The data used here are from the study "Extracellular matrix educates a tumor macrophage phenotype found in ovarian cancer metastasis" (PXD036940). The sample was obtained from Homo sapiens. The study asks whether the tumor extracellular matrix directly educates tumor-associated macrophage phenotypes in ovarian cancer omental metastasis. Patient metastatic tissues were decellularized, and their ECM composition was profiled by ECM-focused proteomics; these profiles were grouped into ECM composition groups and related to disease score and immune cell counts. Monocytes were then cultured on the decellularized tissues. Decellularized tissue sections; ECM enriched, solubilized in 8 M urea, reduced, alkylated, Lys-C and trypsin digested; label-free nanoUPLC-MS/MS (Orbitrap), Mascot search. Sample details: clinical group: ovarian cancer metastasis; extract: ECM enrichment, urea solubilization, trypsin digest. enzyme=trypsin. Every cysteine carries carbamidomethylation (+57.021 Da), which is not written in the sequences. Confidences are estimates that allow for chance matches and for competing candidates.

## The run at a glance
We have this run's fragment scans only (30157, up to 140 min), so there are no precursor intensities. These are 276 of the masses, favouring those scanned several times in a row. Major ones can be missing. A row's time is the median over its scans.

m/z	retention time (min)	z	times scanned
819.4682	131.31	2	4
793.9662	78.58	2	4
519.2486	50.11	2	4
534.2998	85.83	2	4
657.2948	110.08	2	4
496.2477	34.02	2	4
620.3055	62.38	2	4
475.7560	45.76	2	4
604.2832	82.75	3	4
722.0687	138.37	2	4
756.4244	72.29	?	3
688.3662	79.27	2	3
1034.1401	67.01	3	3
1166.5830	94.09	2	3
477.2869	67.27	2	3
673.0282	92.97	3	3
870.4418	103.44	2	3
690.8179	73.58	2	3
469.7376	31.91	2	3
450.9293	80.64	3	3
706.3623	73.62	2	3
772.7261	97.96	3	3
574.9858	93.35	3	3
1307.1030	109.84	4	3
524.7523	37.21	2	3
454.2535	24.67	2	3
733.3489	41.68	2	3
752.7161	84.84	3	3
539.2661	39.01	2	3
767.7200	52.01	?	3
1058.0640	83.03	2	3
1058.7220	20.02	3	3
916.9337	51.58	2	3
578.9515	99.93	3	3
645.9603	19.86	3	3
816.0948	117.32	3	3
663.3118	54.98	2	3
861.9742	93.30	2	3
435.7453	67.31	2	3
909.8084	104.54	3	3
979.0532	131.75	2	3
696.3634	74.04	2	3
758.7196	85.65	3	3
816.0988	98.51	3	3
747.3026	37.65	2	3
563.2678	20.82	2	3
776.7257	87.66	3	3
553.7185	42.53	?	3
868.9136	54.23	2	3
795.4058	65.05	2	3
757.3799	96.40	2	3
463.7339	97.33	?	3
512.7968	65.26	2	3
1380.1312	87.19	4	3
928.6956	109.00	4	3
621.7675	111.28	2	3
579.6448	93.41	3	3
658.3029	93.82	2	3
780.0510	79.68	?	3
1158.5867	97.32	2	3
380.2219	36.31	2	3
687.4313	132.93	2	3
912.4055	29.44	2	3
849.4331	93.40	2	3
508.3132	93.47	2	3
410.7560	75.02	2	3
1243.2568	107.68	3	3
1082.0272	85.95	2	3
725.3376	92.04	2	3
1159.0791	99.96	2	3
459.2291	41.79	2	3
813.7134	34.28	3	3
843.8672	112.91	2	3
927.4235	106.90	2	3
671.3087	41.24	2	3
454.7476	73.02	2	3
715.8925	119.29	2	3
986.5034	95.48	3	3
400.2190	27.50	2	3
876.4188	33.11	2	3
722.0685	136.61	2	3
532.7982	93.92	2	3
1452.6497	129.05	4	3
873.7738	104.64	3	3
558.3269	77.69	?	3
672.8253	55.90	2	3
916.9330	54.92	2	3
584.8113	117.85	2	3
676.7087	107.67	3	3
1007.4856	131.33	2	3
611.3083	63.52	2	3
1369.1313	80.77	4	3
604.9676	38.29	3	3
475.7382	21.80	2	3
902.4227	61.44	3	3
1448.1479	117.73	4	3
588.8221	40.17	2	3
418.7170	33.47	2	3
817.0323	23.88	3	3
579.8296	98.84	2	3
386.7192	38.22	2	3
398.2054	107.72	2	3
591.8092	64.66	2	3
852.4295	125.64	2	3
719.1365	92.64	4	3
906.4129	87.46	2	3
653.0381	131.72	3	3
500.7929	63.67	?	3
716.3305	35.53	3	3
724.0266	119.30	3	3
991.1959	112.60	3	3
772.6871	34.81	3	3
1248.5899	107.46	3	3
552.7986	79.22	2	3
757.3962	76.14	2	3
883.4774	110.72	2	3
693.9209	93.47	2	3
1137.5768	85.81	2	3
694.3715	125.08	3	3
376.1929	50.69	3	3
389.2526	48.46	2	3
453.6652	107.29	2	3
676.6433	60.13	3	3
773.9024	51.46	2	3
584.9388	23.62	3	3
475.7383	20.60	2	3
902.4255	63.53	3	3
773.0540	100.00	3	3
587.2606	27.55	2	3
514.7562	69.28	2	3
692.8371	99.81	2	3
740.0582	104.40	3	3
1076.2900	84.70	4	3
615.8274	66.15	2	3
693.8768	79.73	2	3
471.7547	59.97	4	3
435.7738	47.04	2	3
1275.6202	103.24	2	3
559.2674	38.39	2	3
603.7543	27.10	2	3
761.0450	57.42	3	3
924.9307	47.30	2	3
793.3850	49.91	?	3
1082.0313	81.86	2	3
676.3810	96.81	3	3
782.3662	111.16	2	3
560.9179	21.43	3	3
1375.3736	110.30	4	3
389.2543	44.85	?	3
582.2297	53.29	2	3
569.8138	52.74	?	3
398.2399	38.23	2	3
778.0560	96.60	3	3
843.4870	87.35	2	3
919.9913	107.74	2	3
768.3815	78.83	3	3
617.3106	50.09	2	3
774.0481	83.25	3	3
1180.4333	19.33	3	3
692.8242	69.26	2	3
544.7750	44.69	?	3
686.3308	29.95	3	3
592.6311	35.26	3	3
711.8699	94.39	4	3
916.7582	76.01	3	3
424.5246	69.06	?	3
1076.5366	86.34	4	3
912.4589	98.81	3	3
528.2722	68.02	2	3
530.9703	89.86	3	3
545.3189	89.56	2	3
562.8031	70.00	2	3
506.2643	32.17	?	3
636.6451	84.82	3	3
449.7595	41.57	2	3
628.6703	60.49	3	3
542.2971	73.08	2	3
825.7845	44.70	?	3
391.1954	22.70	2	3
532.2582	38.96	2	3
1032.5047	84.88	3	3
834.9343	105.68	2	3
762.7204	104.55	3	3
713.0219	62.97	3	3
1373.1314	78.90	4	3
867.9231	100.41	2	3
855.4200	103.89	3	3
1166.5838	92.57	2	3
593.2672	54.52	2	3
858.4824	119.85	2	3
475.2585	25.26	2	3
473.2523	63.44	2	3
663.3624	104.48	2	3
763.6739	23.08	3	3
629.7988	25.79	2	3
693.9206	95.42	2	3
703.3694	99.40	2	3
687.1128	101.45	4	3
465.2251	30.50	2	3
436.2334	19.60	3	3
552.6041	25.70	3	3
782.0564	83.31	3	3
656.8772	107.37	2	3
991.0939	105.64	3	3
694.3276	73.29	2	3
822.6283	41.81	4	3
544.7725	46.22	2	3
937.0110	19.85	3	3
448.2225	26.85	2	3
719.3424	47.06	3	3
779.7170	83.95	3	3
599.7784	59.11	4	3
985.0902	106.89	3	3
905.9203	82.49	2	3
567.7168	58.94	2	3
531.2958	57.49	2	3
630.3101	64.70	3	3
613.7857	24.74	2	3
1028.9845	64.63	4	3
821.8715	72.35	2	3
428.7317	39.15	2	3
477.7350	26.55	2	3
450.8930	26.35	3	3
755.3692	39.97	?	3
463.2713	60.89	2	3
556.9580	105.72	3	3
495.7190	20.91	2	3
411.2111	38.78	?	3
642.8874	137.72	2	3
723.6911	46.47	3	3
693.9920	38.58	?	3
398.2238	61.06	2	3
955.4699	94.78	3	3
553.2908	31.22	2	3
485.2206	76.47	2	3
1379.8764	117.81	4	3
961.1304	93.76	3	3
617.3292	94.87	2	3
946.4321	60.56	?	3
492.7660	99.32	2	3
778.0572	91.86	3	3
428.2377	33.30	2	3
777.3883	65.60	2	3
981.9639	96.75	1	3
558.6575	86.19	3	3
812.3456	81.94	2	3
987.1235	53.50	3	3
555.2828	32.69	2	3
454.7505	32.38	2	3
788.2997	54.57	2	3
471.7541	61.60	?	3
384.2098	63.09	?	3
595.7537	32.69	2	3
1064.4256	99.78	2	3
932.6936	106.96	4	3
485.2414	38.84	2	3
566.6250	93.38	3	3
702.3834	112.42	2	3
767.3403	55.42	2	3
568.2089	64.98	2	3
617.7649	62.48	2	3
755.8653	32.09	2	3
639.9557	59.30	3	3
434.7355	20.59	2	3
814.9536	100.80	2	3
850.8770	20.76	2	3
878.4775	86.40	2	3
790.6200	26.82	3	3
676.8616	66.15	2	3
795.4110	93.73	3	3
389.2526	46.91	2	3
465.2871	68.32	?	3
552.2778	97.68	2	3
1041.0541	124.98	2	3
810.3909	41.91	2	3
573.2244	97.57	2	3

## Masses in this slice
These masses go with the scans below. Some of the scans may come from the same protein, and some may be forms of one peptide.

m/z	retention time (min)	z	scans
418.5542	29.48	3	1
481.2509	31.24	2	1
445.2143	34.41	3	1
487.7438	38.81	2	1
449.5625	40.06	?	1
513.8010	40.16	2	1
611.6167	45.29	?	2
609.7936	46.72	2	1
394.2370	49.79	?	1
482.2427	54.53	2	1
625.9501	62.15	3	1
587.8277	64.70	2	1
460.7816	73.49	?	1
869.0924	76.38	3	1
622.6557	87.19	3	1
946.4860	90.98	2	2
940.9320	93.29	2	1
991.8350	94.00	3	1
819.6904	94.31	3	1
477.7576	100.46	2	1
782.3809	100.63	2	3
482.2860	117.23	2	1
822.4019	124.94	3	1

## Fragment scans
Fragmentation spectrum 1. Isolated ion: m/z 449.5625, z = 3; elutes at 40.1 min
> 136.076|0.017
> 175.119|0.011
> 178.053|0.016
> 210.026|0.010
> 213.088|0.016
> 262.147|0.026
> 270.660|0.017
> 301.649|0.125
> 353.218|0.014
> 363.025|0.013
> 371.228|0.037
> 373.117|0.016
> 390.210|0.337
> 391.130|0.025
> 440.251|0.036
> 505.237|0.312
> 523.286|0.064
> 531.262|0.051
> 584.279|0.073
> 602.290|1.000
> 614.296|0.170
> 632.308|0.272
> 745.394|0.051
Peak identities:
602.290  y6
390.210  y4
505.237  y5
632.308  b5
614.296  b5-H2O
301.649  y6(2+)
584.279  y6-H2O
531.262  b4
745.394  b6
371.228  b3
391.130  int. ECT
213.088  int. PD
373.117  int. ECT-H2O
353.218  b3-H2O
175.119  y1
Best candidate: KLECTLPDGTGR (very high, 99%)

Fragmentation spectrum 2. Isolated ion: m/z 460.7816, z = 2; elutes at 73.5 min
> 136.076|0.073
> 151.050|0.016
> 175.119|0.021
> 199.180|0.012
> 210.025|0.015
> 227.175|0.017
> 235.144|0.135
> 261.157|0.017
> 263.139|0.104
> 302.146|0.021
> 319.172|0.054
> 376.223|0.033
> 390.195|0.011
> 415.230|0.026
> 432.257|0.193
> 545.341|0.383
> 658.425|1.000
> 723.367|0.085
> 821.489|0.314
Peak identities:
658.425  y6
545.341  y5
821.489  y7
432.257  y4
235.144  a2
263.139  b2
136.076  imm Y
319.172  y3
376.223  b3
415.230  y4-NH3
175.119  y1
302.146  y3-NH3
227.175  int. LL
199.180  int. LL-CO
Best candidate: VYLLIGSR (very high, 99%)

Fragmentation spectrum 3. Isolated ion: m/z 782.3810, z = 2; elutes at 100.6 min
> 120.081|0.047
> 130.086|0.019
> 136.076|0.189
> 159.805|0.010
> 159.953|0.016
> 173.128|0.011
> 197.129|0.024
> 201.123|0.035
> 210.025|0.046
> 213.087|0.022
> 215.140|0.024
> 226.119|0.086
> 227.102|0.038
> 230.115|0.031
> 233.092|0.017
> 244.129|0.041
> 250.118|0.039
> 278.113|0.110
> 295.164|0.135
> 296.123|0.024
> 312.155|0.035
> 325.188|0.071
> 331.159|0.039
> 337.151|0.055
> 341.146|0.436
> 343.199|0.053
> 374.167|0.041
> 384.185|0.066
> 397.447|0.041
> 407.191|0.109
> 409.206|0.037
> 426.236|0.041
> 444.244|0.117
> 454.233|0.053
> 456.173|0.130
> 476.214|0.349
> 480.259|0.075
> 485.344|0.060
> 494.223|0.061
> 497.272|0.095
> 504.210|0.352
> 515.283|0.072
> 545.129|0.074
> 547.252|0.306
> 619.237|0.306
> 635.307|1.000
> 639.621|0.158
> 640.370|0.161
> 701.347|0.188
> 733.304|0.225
Peak identities:
635.307  y5
341.146  int. PEN
504.210  int. PENY
733.304  y6-NH3
136.076  imm Y
701.347  b7
295.164  y2
456.173  int. DPEN
444.244  b4
497.272  b5-H2O
515.283  b5
325.188  b3-H2O
343.199  b3
426.236  b4-H2O
331.159  int. TQT
409.206  y3
197.129  b2-H2O
215.140  b2
Best candidate: ITQTAEGLDPENYL (very high, 99%)

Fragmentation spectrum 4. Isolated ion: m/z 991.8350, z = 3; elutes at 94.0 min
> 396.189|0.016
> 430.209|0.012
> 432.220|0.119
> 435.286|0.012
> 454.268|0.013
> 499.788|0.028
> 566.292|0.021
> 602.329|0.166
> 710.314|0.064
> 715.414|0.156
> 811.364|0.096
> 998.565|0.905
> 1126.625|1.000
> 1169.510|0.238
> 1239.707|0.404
Peak identities:
1126.625  y12
998.565  y10
1239.707  y13
1169.510  b14
602.329  y6
715.414  y7
432.220  y4
710.314  b9-H2O
499.788  y10(2+)
566.292  int. P[Oxidation]GPQGL
396.189  int. P[Oxidation]GPQ
454.268  int. P[Oxidation]GILG
Best candidate: GPSGEAGTAGP[Oxidation]P[Oxidation]GTP[Oxidation]GPQGLLGAP[Oxidation]GILGLP[Oxidation]GSR (very low, 35%); else other (moderate, 65%)

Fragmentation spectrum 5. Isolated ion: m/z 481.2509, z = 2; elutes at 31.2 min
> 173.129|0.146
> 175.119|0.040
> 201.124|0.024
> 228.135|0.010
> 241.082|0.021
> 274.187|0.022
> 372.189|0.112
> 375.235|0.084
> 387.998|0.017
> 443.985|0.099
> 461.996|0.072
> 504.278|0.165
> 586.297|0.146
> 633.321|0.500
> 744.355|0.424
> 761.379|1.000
Peak identities:
761.379  y6
633.321  y5
744.355  y6-NH3
504.278  y4
173.129  a2
372.189  y6-H2O(2+)
375.235  y3
175.119  y1
201.124  b2
274.187  y2
Best candidate: SLQEETVR (very high, 99%)

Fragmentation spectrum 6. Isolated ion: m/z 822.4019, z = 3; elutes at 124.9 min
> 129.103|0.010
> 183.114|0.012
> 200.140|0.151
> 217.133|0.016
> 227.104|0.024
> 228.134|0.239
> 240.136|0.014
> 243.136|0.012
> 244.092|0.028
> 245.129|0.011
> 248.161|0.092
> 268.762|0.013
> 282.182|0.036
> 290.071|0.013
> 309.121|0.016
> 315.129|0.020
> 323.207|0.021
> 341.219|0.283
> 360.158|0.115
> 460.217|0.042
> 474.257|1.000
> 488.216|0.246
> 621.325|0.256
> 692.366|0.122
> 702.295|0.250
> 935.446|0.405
Peak identities:
474.257  y4
935.446  y8
341.219  b3
621.325  y5
488.216  int. PFDQ
228.134  b2
200.140  a2
692.366  y6
360.158  int. PFD
248.161  y2
244.092  int. DQ
227.104  int. PE
323.207  b3-H2O
315.129  int. NEA
217.133  int. PF-CO
243.136  int. IE
245.129  int. PF
129.103  y1-H2O
Best candidate: NLIPFDQMTIEDLNEAFPETK (high, 90%)

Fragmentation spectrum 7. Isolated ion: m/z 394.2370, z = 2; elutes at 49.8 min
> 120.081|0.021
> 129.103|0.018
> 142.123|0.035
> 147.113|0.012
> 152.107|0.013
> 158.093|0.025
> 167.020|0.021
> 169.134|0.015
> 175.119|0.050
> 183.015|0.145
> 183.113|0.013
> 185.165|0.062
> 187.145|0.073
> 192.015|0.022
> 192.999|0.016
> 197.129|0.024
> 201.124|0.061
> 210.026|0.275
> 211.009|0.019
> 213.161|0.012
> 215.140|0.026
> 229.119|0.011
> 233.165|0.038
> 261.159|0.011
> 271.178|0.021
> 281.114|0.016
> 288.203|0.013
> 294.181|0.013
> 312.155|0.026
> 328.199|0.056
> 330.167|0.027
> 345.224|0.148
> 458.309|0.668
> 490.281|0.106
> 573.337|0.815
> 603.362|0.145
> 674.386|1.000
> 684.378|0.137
Peak identities:
674.386  y6
573.337  y5
458.309  y4
345.224  y3
187.145  a2
201.124  int. DI-CO
328.199  y3-NH3
175.119  y1
330.167  b3
215.140  b2
312.155  b3-H2O
158.093  y1-NH3
197.129  b2-H2O
271.178  y2-NH3
288.203  y2
229.119  int. DI
Best candidate: LTDIGIR (very high, 99%)

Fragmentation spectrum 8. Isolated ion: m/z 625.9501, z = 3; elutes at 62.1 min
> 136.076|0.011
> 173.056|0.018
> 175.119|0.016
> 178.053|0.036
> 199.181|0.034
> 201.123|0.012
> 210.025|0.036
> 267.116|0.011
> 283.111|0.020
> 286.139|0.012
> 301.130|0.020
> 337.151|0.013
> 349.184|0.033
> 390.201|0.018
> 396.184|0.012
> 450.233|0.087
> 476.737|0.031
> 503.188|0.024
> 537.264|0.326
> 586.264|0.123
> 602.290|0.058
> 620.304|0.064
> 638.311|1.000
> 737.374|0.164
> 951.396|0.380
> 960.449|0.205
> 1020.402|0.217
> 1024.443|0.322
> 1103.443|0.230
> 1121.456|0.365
Peak identities:
638.311  y6
951.396  b7
1121.456  b9-H2O
537.264  y5
1020.402  b8-H2O
737.374  y7
586.264  b4
450.233  y4
620.304  y6-H2O
349.184  y3
503.188  int. HYSD
301.130  int. YH
173.056  b1
175.119  y1
201.123  int. TV
286.139  b2
136.076  imm Y
Best candidate: [Carbamyl]-ELYHYSDSTVTSTSSR (high, 90%)

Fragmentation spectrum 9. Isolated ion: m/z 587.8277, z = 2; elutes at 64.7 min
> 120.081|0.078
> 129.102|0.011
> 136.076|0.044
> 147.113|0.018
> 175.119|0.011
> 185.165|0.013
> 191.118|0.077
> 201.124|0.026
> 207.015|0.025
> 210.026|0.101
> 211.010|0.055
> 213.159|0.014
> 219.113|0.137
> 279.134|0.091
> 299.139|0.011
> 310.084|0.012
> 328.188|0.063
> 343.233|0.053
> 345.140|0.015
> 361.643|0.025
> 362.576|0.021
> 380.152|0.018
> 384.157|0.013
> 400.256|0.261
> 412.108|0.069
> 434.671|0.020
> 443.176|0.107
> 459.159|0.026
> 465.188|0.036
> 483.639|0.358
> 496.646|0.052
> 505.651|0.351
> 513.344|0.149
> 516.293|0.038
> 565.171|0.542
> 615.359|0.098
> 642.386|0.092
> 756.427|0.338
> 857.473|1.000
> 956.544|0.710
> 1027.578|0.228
Peak identities:
857.473  y8
956.544  y9
756.427  y7
400.256  y4
1027.578  y10
513.344  y5
219.113  b2
642.386  y6
120.081  imm F
191.118  a2
343.233  y3
201.124  int. VT
147.113  y1
345.140  int. TNQ[Deamidated]
129.102  y1-H2O
Best candidate: FAVTNQ[Deamidated]IGPVK (high, 95%)

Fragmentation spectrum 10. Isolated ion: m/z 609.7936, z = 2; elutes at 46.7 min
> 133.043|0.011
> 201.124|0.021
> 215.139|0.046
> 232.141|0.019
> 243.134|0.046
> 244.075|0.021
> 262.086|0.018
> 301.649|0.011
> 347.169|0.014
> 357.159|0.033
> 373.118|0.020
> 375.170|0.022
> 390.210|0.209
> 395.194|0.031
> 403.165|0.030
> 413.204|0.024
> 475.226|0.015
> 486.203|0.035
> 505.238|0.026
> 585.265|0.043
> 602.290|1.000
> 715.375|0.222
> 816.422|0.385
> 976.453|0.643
Against scan 1, this peptide measures about 128.09 Da lighter. The peaks in common include scan 1's y4, y5, y6 and y6(2+). Shifted by that mass: that scan's b3 to 243.134 (b2 here), b4 to 403.165 (b3 here).
Peak identities:
602.290  y6
976.453  y9
816.422  y8
715.375  y7
390.210  y4
243.134  b2
215.139  a2
585.265  y6-NH3
486.203  b4-H2O
403.165  b3
505.238  y5
375.170  a3
244.075  int. CT-H2O
232.141  y2
262.086  int. CT
301.649  y6(2+)
133.043  imm C(cam)
Best candidate: LECTLPDGTGR (very high, 99%)

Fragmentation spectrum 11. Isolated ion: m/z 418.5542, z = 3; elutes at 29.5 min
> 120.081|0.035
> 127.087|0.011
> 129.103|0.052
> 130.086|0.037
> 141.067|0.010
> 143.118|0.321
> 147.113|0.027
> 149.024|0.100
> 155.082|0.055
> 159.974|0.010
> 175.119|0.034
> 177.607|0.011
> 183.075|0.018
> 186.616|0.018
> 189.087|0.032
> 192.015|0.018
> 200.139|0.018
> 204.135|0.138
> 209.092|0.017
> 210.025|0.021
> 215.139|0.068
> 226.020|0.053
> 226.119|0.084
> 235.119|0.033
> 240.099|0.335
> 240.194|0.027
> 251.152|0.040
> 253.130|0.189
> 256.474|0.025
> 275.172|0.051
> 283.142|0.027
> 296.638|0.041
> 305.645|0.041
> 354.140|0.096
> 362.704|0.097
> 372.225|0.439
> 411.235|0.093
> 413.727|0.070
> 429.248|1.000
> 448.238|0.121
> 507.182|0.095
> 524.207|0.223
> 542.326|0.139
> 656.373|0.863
Peak identities:
429.248  y5
656.373  y7
372.225  y4
143.118  a2
542.326  y6
204.135  y2
448.238  y10-H2O(2+)
226.119  int. GPA
413.727  y9(2+)
155.082  int. GP
129.103  y1-H2O
275.172  y3
130.086  y1-NH3
283.142  int. GPAG
147.113  y1
186.616  y4(2+)
127.087  int. GP-CO
Best candidate: GLP[Oxidation]GSP[Oxidation]GNIGPAGK (moderate, 70%); else other (very low, 30%)

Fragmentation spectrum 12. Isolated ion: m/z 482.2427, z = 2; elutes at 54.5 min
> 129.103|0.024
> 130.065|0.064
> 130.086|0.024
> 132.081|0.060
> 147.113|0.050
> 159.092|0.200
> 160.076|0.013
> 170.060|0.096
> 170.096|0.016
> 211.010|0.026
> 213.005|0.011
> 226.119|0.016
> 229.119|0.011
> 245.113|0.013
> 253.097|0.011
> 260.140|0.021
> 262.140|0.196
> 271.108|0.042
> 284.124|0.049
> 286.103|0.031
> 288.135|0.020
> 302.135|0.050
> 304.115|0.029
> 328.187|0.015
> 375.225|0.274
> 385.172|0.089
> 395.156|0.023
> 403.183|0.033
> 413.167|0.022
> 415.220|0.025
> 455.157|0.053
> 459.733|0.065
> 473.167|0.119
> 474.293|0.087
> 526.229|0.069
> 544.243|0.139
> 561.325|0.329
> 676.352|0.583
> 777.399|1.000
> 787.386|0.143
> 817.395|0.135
Peak identities:
777.399  y7
676.352  y6
561.325  y5
375.225  y3
159.092  imm W
262.140  y2
474.293  y4
147.113  y1
302.135  int. DSV
284.124  int. DSV-H2O
403.183  int. TDSV
286.103  int. TDS-H2O
304.115  int. TDS
415.220  int. DSVL
130.086  y1-NH3
129.103  y1-H2O
260.140  a2
288.135  b2
328.187  int. VLD
245.113  y2-NH3
229.119  int. LD
Best candidate: WTDSVLDK (very high, 99%)

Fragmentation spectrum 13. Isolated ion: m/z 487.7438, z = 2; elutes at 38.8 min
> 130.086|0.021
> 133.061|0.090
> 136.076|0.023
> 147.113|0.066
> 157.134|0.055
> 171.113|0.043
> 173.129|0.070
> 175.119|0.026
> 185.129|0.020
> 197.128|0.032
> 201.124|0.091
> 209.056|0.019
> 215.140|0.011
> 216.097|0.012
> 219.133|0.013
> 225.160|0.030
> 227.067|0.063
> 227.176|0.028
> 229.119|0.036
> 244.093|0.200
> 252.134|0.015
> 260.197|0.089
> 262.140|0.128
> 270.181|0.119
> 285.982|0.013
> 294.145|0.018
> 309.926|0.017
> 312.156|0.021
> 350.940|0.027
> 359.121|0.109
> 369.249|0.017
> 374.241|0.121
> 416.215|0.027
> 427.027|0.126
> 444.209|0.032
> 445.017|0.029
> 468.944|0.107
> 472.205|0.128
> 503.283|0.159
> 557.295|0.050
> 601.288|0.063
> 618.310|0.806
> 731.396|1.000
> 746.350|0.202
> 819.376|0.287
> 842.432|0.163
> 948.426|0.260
Peak identities:
731.396  y6
618.310  y5
244.093  b2
842.432  y7-NH3
503.283  y4
472.205  b4
374.241  y3
359.121  int. DEN
201.124  int. ID-CO
260.197  y2
147.113  y1
227.067  b2-NH3
601.288  y5-NH3
229.119  int. ID
444.209  a4
130.086  y1-NH3
216.097  a2
Best candidate: DQIDENLK (very high, 99%)

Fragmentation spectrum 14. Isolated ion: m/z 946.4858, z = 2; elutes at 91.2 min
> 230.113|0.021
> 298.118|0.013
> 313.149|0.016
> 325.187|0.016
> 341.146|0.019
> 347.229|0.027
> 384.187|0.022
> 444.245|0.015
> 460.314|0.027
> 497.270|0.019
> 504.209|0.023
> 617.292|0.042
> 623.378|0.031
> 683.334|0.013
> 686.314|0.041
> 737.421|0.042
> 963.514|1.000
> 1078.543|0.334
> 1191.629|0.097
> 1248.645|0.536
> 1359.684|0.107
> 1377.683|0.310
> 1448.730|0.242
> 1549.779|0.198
Relative to scan 3, this peptide measures about 328.21 Da heavier. The peaks in common include that scan's b4. Moved by the same mass: that scan's y2 to 623.378 (y5 here), y3 to 737.421 (y6 here), y5 to 963.514 (y8 here).
Peak identities:
963.514  y8
1248.645  y11
1078.543  y9
1377.683  y12
1448.730  y13
1549.779  y14
1359.684  y12-H2O
1191.629  y10
737.421  y6
617.292  int. PENYL
623.378  y5
347.229  y3
460.314  y4
504.209  int. PENY
230.113  int. TQ
341.146  int. PEN
497.270  b5-H2O
325.187  b3-H2O
444.245  b4
683.334  b7-H2O
Best candidate: ITQTAEGLDPENYLSIK (very high, 99%)

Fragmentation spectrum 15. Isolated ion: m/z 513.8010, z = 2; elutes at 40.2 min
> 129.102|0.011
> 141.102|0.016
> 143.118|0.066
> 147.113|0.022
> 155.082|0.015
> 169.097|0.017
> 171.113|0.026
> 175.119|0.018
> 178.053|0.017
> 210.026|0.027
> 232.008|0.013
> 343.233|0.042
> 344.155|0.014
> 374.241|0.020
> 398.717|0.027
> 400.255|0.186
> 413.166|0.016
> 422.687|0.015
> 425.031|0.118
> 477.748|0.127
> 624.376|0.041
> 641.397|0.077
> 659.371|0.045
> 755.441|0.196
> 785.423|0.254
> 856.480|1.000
Against scan 9, this peptide measures about 148.05 Da lighter. The peaks in common include that scan's y1, y3 and y4.
Peak identities:
755.441  y7
400.255  y4
641.397  y6
143.118  a2
343.233  y3
624.376  y6-NH3
171.113  b2
147.113  y1
155.082  int. GP
344.155  int. TNQ
129.102  y1-H2O
Best candidate: AVTNQIGPVK (very high, 99%)

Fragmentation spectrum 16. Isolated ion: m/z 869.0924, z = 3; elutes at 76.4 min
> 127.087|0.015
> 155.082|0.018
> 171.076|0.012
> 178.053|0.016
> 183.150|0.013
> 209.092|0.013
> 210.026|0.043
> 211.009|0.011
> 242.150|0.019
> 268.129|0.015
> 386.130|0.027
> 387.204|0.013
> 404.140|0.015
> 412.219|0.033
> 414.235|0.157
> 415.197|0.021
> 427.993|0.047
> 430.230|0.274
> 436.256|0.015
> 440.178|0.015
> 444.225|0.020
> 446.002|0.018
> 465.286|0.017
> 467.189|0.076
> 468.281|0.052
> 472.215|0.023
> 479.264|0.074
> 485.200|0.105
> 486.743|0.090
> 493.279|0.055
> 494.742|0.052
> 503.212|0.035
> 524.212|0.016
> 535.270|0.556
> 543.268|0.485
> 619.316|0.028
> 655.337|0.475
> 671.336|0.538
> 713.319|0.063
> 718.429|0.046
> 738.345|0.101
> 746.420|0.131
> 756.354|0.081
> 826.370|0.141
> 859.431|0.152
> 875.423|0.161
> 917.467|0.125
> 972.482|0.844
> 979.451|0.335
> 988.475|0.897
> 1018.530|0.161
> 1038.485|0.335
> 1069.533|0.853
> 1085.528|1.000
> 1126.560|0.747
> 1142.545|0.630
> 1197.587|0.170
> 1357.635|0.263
Peak identities:
1085.528  y11
988.475  y10
1142.545  y12
671.336  y7
543.268  y11(2+)
1038.485  b13
430.230  y4
1357.635  y15
875.423  y9
485.200  b6-H2O
738.345  b9-H2O
756.354  b9
479.264  int. PVGPAG
493.279  int. PAGPIG
494.742  y10(2+)
503.212  b6
412.219  y4-H2O
386.130  b5-H2O
415.197  int. PP[Oxidation]GF
242.150  y2-H2O
155.082  int. GP
436.256  int. PAGPI
127.087  int. GP-CO
404.140  b5
268.129  int. GPP[Oxidation]
171.076  int. P[Oxidation]G
Best candidate: GSDGSVGPVGPAGPIGSAGPP[Oxidation]GFP[Oxidation]GAP[Oxidation]GP[Oxidation]K (very low, 30%); else other (moderate, 70%)

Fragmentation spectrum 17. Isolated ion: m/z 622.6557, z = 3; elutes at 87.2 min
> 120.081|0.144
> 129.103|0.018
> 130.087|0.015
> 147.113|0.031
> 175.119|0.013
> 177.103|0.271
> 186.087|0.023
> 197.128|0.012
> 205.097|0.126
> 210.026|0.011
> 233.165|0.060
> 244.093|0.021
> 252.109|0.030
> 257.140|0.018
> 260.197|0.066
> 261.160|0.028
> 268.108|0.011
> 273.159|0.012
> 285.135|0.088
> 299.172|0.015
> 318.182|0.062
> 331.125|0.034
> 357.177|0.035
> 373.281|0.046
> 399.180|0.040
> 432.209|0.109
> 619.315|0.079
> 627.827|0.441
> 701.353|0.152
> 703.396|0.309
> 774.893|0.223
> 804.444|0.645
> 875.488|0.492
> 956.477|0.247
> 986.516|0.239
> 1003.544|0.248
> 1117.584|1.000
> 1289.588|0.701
Peak identities:
1117.584  y10
804.444  y7
875.488  y8
627.827  y11(2+)
703.396  y6
177.103  a2
1003.544  y9
986.516  y9-NH3
774.893  y13(2+)
701.353  y12(2+)
120.081  imm F
205.097  b2
432.209  b7(2+)
285.135  int. FH
619.315  y11-NH3(2+)
260.197  y2
318.182  b3
233.165  int. FL-CO
373.281  y3
399.180  int. FHN
357.177  int. NEI
331.125  int. SNE
147.113  y1
252.109  int. HN
261.160  int. FL
244.093  int. NE
129.103  y1-H2O
257.140  int. FH-CO
130.087  y1-NH3
Best candidate: GFLFFHNQATSNEIIK (very high, 99%)

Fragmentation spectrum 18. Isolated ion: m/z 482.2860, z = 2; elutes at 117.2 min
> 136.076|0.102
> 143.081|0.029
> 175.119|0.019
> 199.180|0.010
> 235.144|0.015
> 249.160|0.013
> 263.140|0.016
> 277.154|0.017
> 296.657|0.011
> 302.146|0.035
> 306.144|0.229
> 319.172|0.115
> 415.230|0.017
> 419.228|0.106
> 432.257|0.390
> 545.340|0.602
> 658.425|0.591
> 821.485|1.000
Relative to scan 2, this peptide measures about 43.01 Da heavier. The peaks in common include that scan's y1, y3, y4, y5, y6 and y7. Shifted by that mass: that scan's b2 to 306.144, b3 to 419.228.
Peak identities:
821.485  y7
545.340  y5
658.425  y6
432.257  y4
306.144  b2
319.172  y3
419.228  b3
136.076  imm Y
302.146  y3-NH3
143.081  b1
175.119  y1
277.154  int. YL
415.230  y4-NH3
249.160  int. YL-CO
Best candidate: [Carbamyl]-VYLLIGSR (high, 85%); else other (very low, 15%)

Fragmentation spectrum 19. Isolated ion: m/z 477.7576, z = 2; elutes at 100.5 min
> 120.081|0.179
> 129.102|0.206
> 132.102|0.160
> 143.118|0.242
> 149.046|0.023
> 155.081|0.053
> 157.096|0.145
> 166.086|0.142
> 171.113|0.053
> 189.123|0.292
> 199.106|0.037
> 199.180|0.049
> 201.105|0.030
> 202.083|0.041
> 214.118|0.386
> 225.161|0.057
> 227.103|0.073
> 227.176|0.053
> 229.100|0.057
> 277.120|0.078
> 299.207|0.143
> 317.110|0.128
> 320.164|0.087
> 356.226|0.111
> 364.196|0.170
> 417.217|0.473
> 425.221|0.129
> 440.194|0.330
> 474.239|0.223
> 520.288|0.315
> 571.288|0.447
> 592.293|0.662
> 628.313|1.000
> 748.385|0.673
Peak identities:
628.313  y7
748.385  b9-H2O
417.217  y4
571.288  y6
214.118  b3
440.194  int. PGPMG
520.288  b7-H2O
189.123  y2
474.239  y5
129.102  a2
132.102  y1
157.096  b2
320.164  y3
229.100  int. PM
171.113  y2-H2O
155.081  int. GP
201.105  int. PM-CO
Best candidate: GVGLGPGPMGL (very high, 99%)

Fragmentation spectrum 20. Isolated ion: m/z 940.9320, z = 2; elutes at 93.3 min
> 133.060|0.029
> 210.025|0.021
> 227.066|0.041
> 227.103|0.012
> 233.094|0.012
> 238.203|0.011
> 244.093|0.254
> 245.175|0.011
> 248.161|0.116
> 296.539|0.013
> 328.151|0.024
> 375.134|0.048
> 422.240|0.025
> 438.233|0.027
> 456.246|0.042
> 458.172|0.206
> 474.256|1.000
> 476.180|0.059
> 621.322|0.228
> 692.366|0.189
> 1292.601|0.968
Compared with scan 6, this peptide measures about 584.33 Da lighter. Recurring here: scan 6's y2, y4, y5 and y6.
Peak identities:
474.256  y4
1292.601  y11
244.093  b2
621.322  y5
458.172  b4-H2O
692.366  y6
248.161  y2
476.180  b4
375.134  b3
456.246  y4-H2O
227.066  b2-NH3
328.151  int. PET
227.103  int. PE
233.094  int. MT
Best candidate: DQMTIEDLNEAFPETK (very high, 99%)

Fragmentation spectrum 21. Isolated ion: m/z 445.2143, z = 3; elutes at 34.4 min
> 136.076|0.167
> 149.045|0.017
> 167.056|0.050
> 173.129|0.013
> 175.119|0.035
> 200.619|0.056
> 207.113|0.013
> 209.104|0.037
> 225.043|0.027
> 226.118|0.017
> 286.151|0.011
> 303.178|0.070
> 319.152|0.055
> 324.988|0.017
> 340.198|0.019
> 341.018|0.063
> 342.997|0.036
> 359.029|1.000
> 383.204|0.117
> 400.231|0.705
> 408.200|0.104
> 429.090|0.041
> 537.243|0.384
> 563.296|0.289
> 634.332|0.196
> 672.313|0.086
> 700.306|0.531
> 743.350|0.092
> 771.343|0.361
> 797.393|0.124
Peak identities:
400.231  y4
700.306  b6
537.243  b5
771.343  b7
563.296  y5
634.332  y6
136.076  imm Y
797.393  y7
383.204  y4-NH3
408.200  b4
743.350  a7
672.313  a6
303.178  y3
200.619  y4(2+)
319.152  b3-H2O
209.104  b2
175.119  y1
226.118  int. PGA
286.151  y3-NH3
Best candidate: HAQAQ[Deamidated]YAYPGAR (very high, 98%)

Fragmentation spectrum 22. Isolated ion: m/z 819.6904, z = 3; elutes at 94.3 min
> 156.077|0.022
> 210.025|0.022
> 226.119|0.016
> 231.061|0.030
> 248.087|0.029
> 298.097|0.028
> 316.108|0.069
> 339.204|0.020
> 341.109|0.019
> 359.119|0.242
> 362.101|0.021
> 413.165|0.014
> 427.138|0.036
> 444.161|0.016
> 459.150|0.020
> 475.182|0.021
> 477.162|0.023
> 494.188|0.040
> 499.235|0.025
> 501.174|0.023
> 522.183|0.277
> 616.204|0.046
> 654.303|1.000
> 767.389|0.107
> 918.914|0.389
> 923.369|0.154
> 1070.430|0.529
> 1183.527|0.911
Peak identities:
654.303  y5
918.914  y15(2+)
522.183  b4
359.119  b3
767.389  y6
316.108  y2
616.204  int. PQCDD
494.188  a4
427.138  y3-NH3
231.061  b2
298.097  y2-H2O
499.235  int. PLQC
501.174  int. PQCD
156.077  y1
339.204  int. PLQ
341.109  b3-H2O
226.119  int. PQ
Best candidate: DDQYVPQCDDLGHFIPLQCH (high, 90%)

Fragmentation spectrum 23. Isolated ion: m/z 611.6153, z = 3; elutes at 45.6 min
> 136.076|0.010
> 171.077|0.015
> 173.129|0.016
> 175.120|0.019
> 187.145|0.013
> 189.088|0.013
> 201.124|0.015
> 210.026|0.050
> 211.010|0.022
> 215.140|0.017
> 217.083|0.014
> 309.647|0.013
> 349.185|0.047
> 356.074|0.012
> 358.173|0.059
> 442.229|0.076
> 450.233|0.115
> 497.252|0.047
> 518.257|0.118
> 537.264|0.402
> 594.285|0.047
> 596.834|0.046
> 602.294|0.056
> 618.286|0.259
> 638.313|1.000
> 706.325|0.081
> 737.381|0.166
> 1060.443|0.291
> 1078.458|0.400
Relative to scan 8, the neutral mass is about 43.00 Da lighter. Recurring here: that scan's y1, y3, y4, y5, y6 and y7.
Peak identities:
638.313  y6
537.264  y5
1078.458  b9-H2O
737.381  y7
450.233  y4
706.325  b5
349.185  y3
175.120  y1
215.140  a2
173.129  int. TV-CO
171.077  int. ST-H2O
201.124  int. TV
189.088  int. ST
136.076  imm Y
Best candidate: ELYHYSDSTVTSTSSR (high, 90%)

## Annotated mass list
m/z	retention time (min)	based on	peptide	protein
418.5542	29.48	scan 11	GLP[Oxidation]GSP[Oxidation]GNIGPAGK (uncertain)	COL1A2, if the peptide is right
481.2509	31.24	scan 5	SLQEETVR	COL1A2
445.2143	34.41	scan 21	HAQAQ[Deamidated]YAYPGAR	NID2
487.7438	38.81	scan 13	DQIDENLK	ERLIN2 (or a close relative)
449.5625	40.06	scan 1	KLECTLPDGTGR	NID2
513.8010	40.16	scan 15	AVTNQIGPVK	NID2
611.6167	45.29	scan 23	ELYHYSDSTVTSTSSR	NID2
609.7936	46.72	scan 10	LECTLPDGTGR	NID2
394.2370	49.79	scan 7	LTDIGIR	ACADL
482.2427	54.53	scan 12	WTDSVLDK	NID2
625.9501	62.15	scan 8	[Carbamyl]-ELYHYSDSTVTSTSSR	NID2
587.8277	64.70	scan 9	FAVTNQ[Deamidated]IGPVK	NID2
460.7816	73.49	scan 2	VYLLIGSR	OLFML1
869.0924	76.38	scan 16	GSDGSVGPVGPAGPIGSAGPP[Oxidation]GFP[Oxidation]GAP[Oxidation]GP[Oxidation]K (only a guess)	COL1A2, if the peptide is right
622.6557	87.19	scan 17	GFLFFHNQATSNEIIK	OLFML1
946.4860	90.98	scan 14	ITQTAEGLDPENYLSIK	NID2
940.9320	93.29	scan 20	DQMTIEDLNEAFPETK	ATP5PD
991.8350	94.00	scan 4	GPSGEAGTAGP[Oxidation]P[Oxidation]GTP[Oxidation]GPQGLLGAP[Oxidation]GILGLP[Oxidation]GSR (only a guess)	COL1A2, if the peptide is right
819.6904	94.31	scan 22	DDQYVPQCDDLGHFIPLQCH	NID2
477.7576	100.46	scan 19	GVGLGPGPMGL	COL1A2
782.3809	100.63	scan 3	ITQTAEGLDPENYL	NID2
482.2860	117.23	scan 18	[Carbamyl]-VYLLIGSR	OLFML1
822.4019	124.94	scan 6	NLIPFDQMTIEDLNEAFPETK	ATP5PD

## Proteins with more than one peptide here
- Scans 1, 3, 8, 9, 10, 12, 14, 15, 21, 22 and 23: 10 peptides of Nidogen-2 (NID2, Q14112). These scans cover residues 629-645, 668-683, 742-752, 946-957, 1036-1055, 1202-1209 and 1297-1308 of its 1375 residues.
- Scans 2, 17 and 18: 2 peptides of Olfactomedin-like protein 1 (OLFML1, Q6UWY5). These scans cover residues 175-182 and 223-238 of its 402 residues.
- Scans 5 and 19: 2 peptides of Collagen alpha-2(I) chain (COL1A2, P08123). These scans cover residues 24-31 and 85-95 of its 1366 residues. Scans 4, 11 and 16 may belong here too.
- Scans 6 and 20: 2 peptides of ATP synthase peripheral stalk subunit d, mitochondrial (ATP5PD, O75947). These scans cover residues 124-144 of its 161 residues.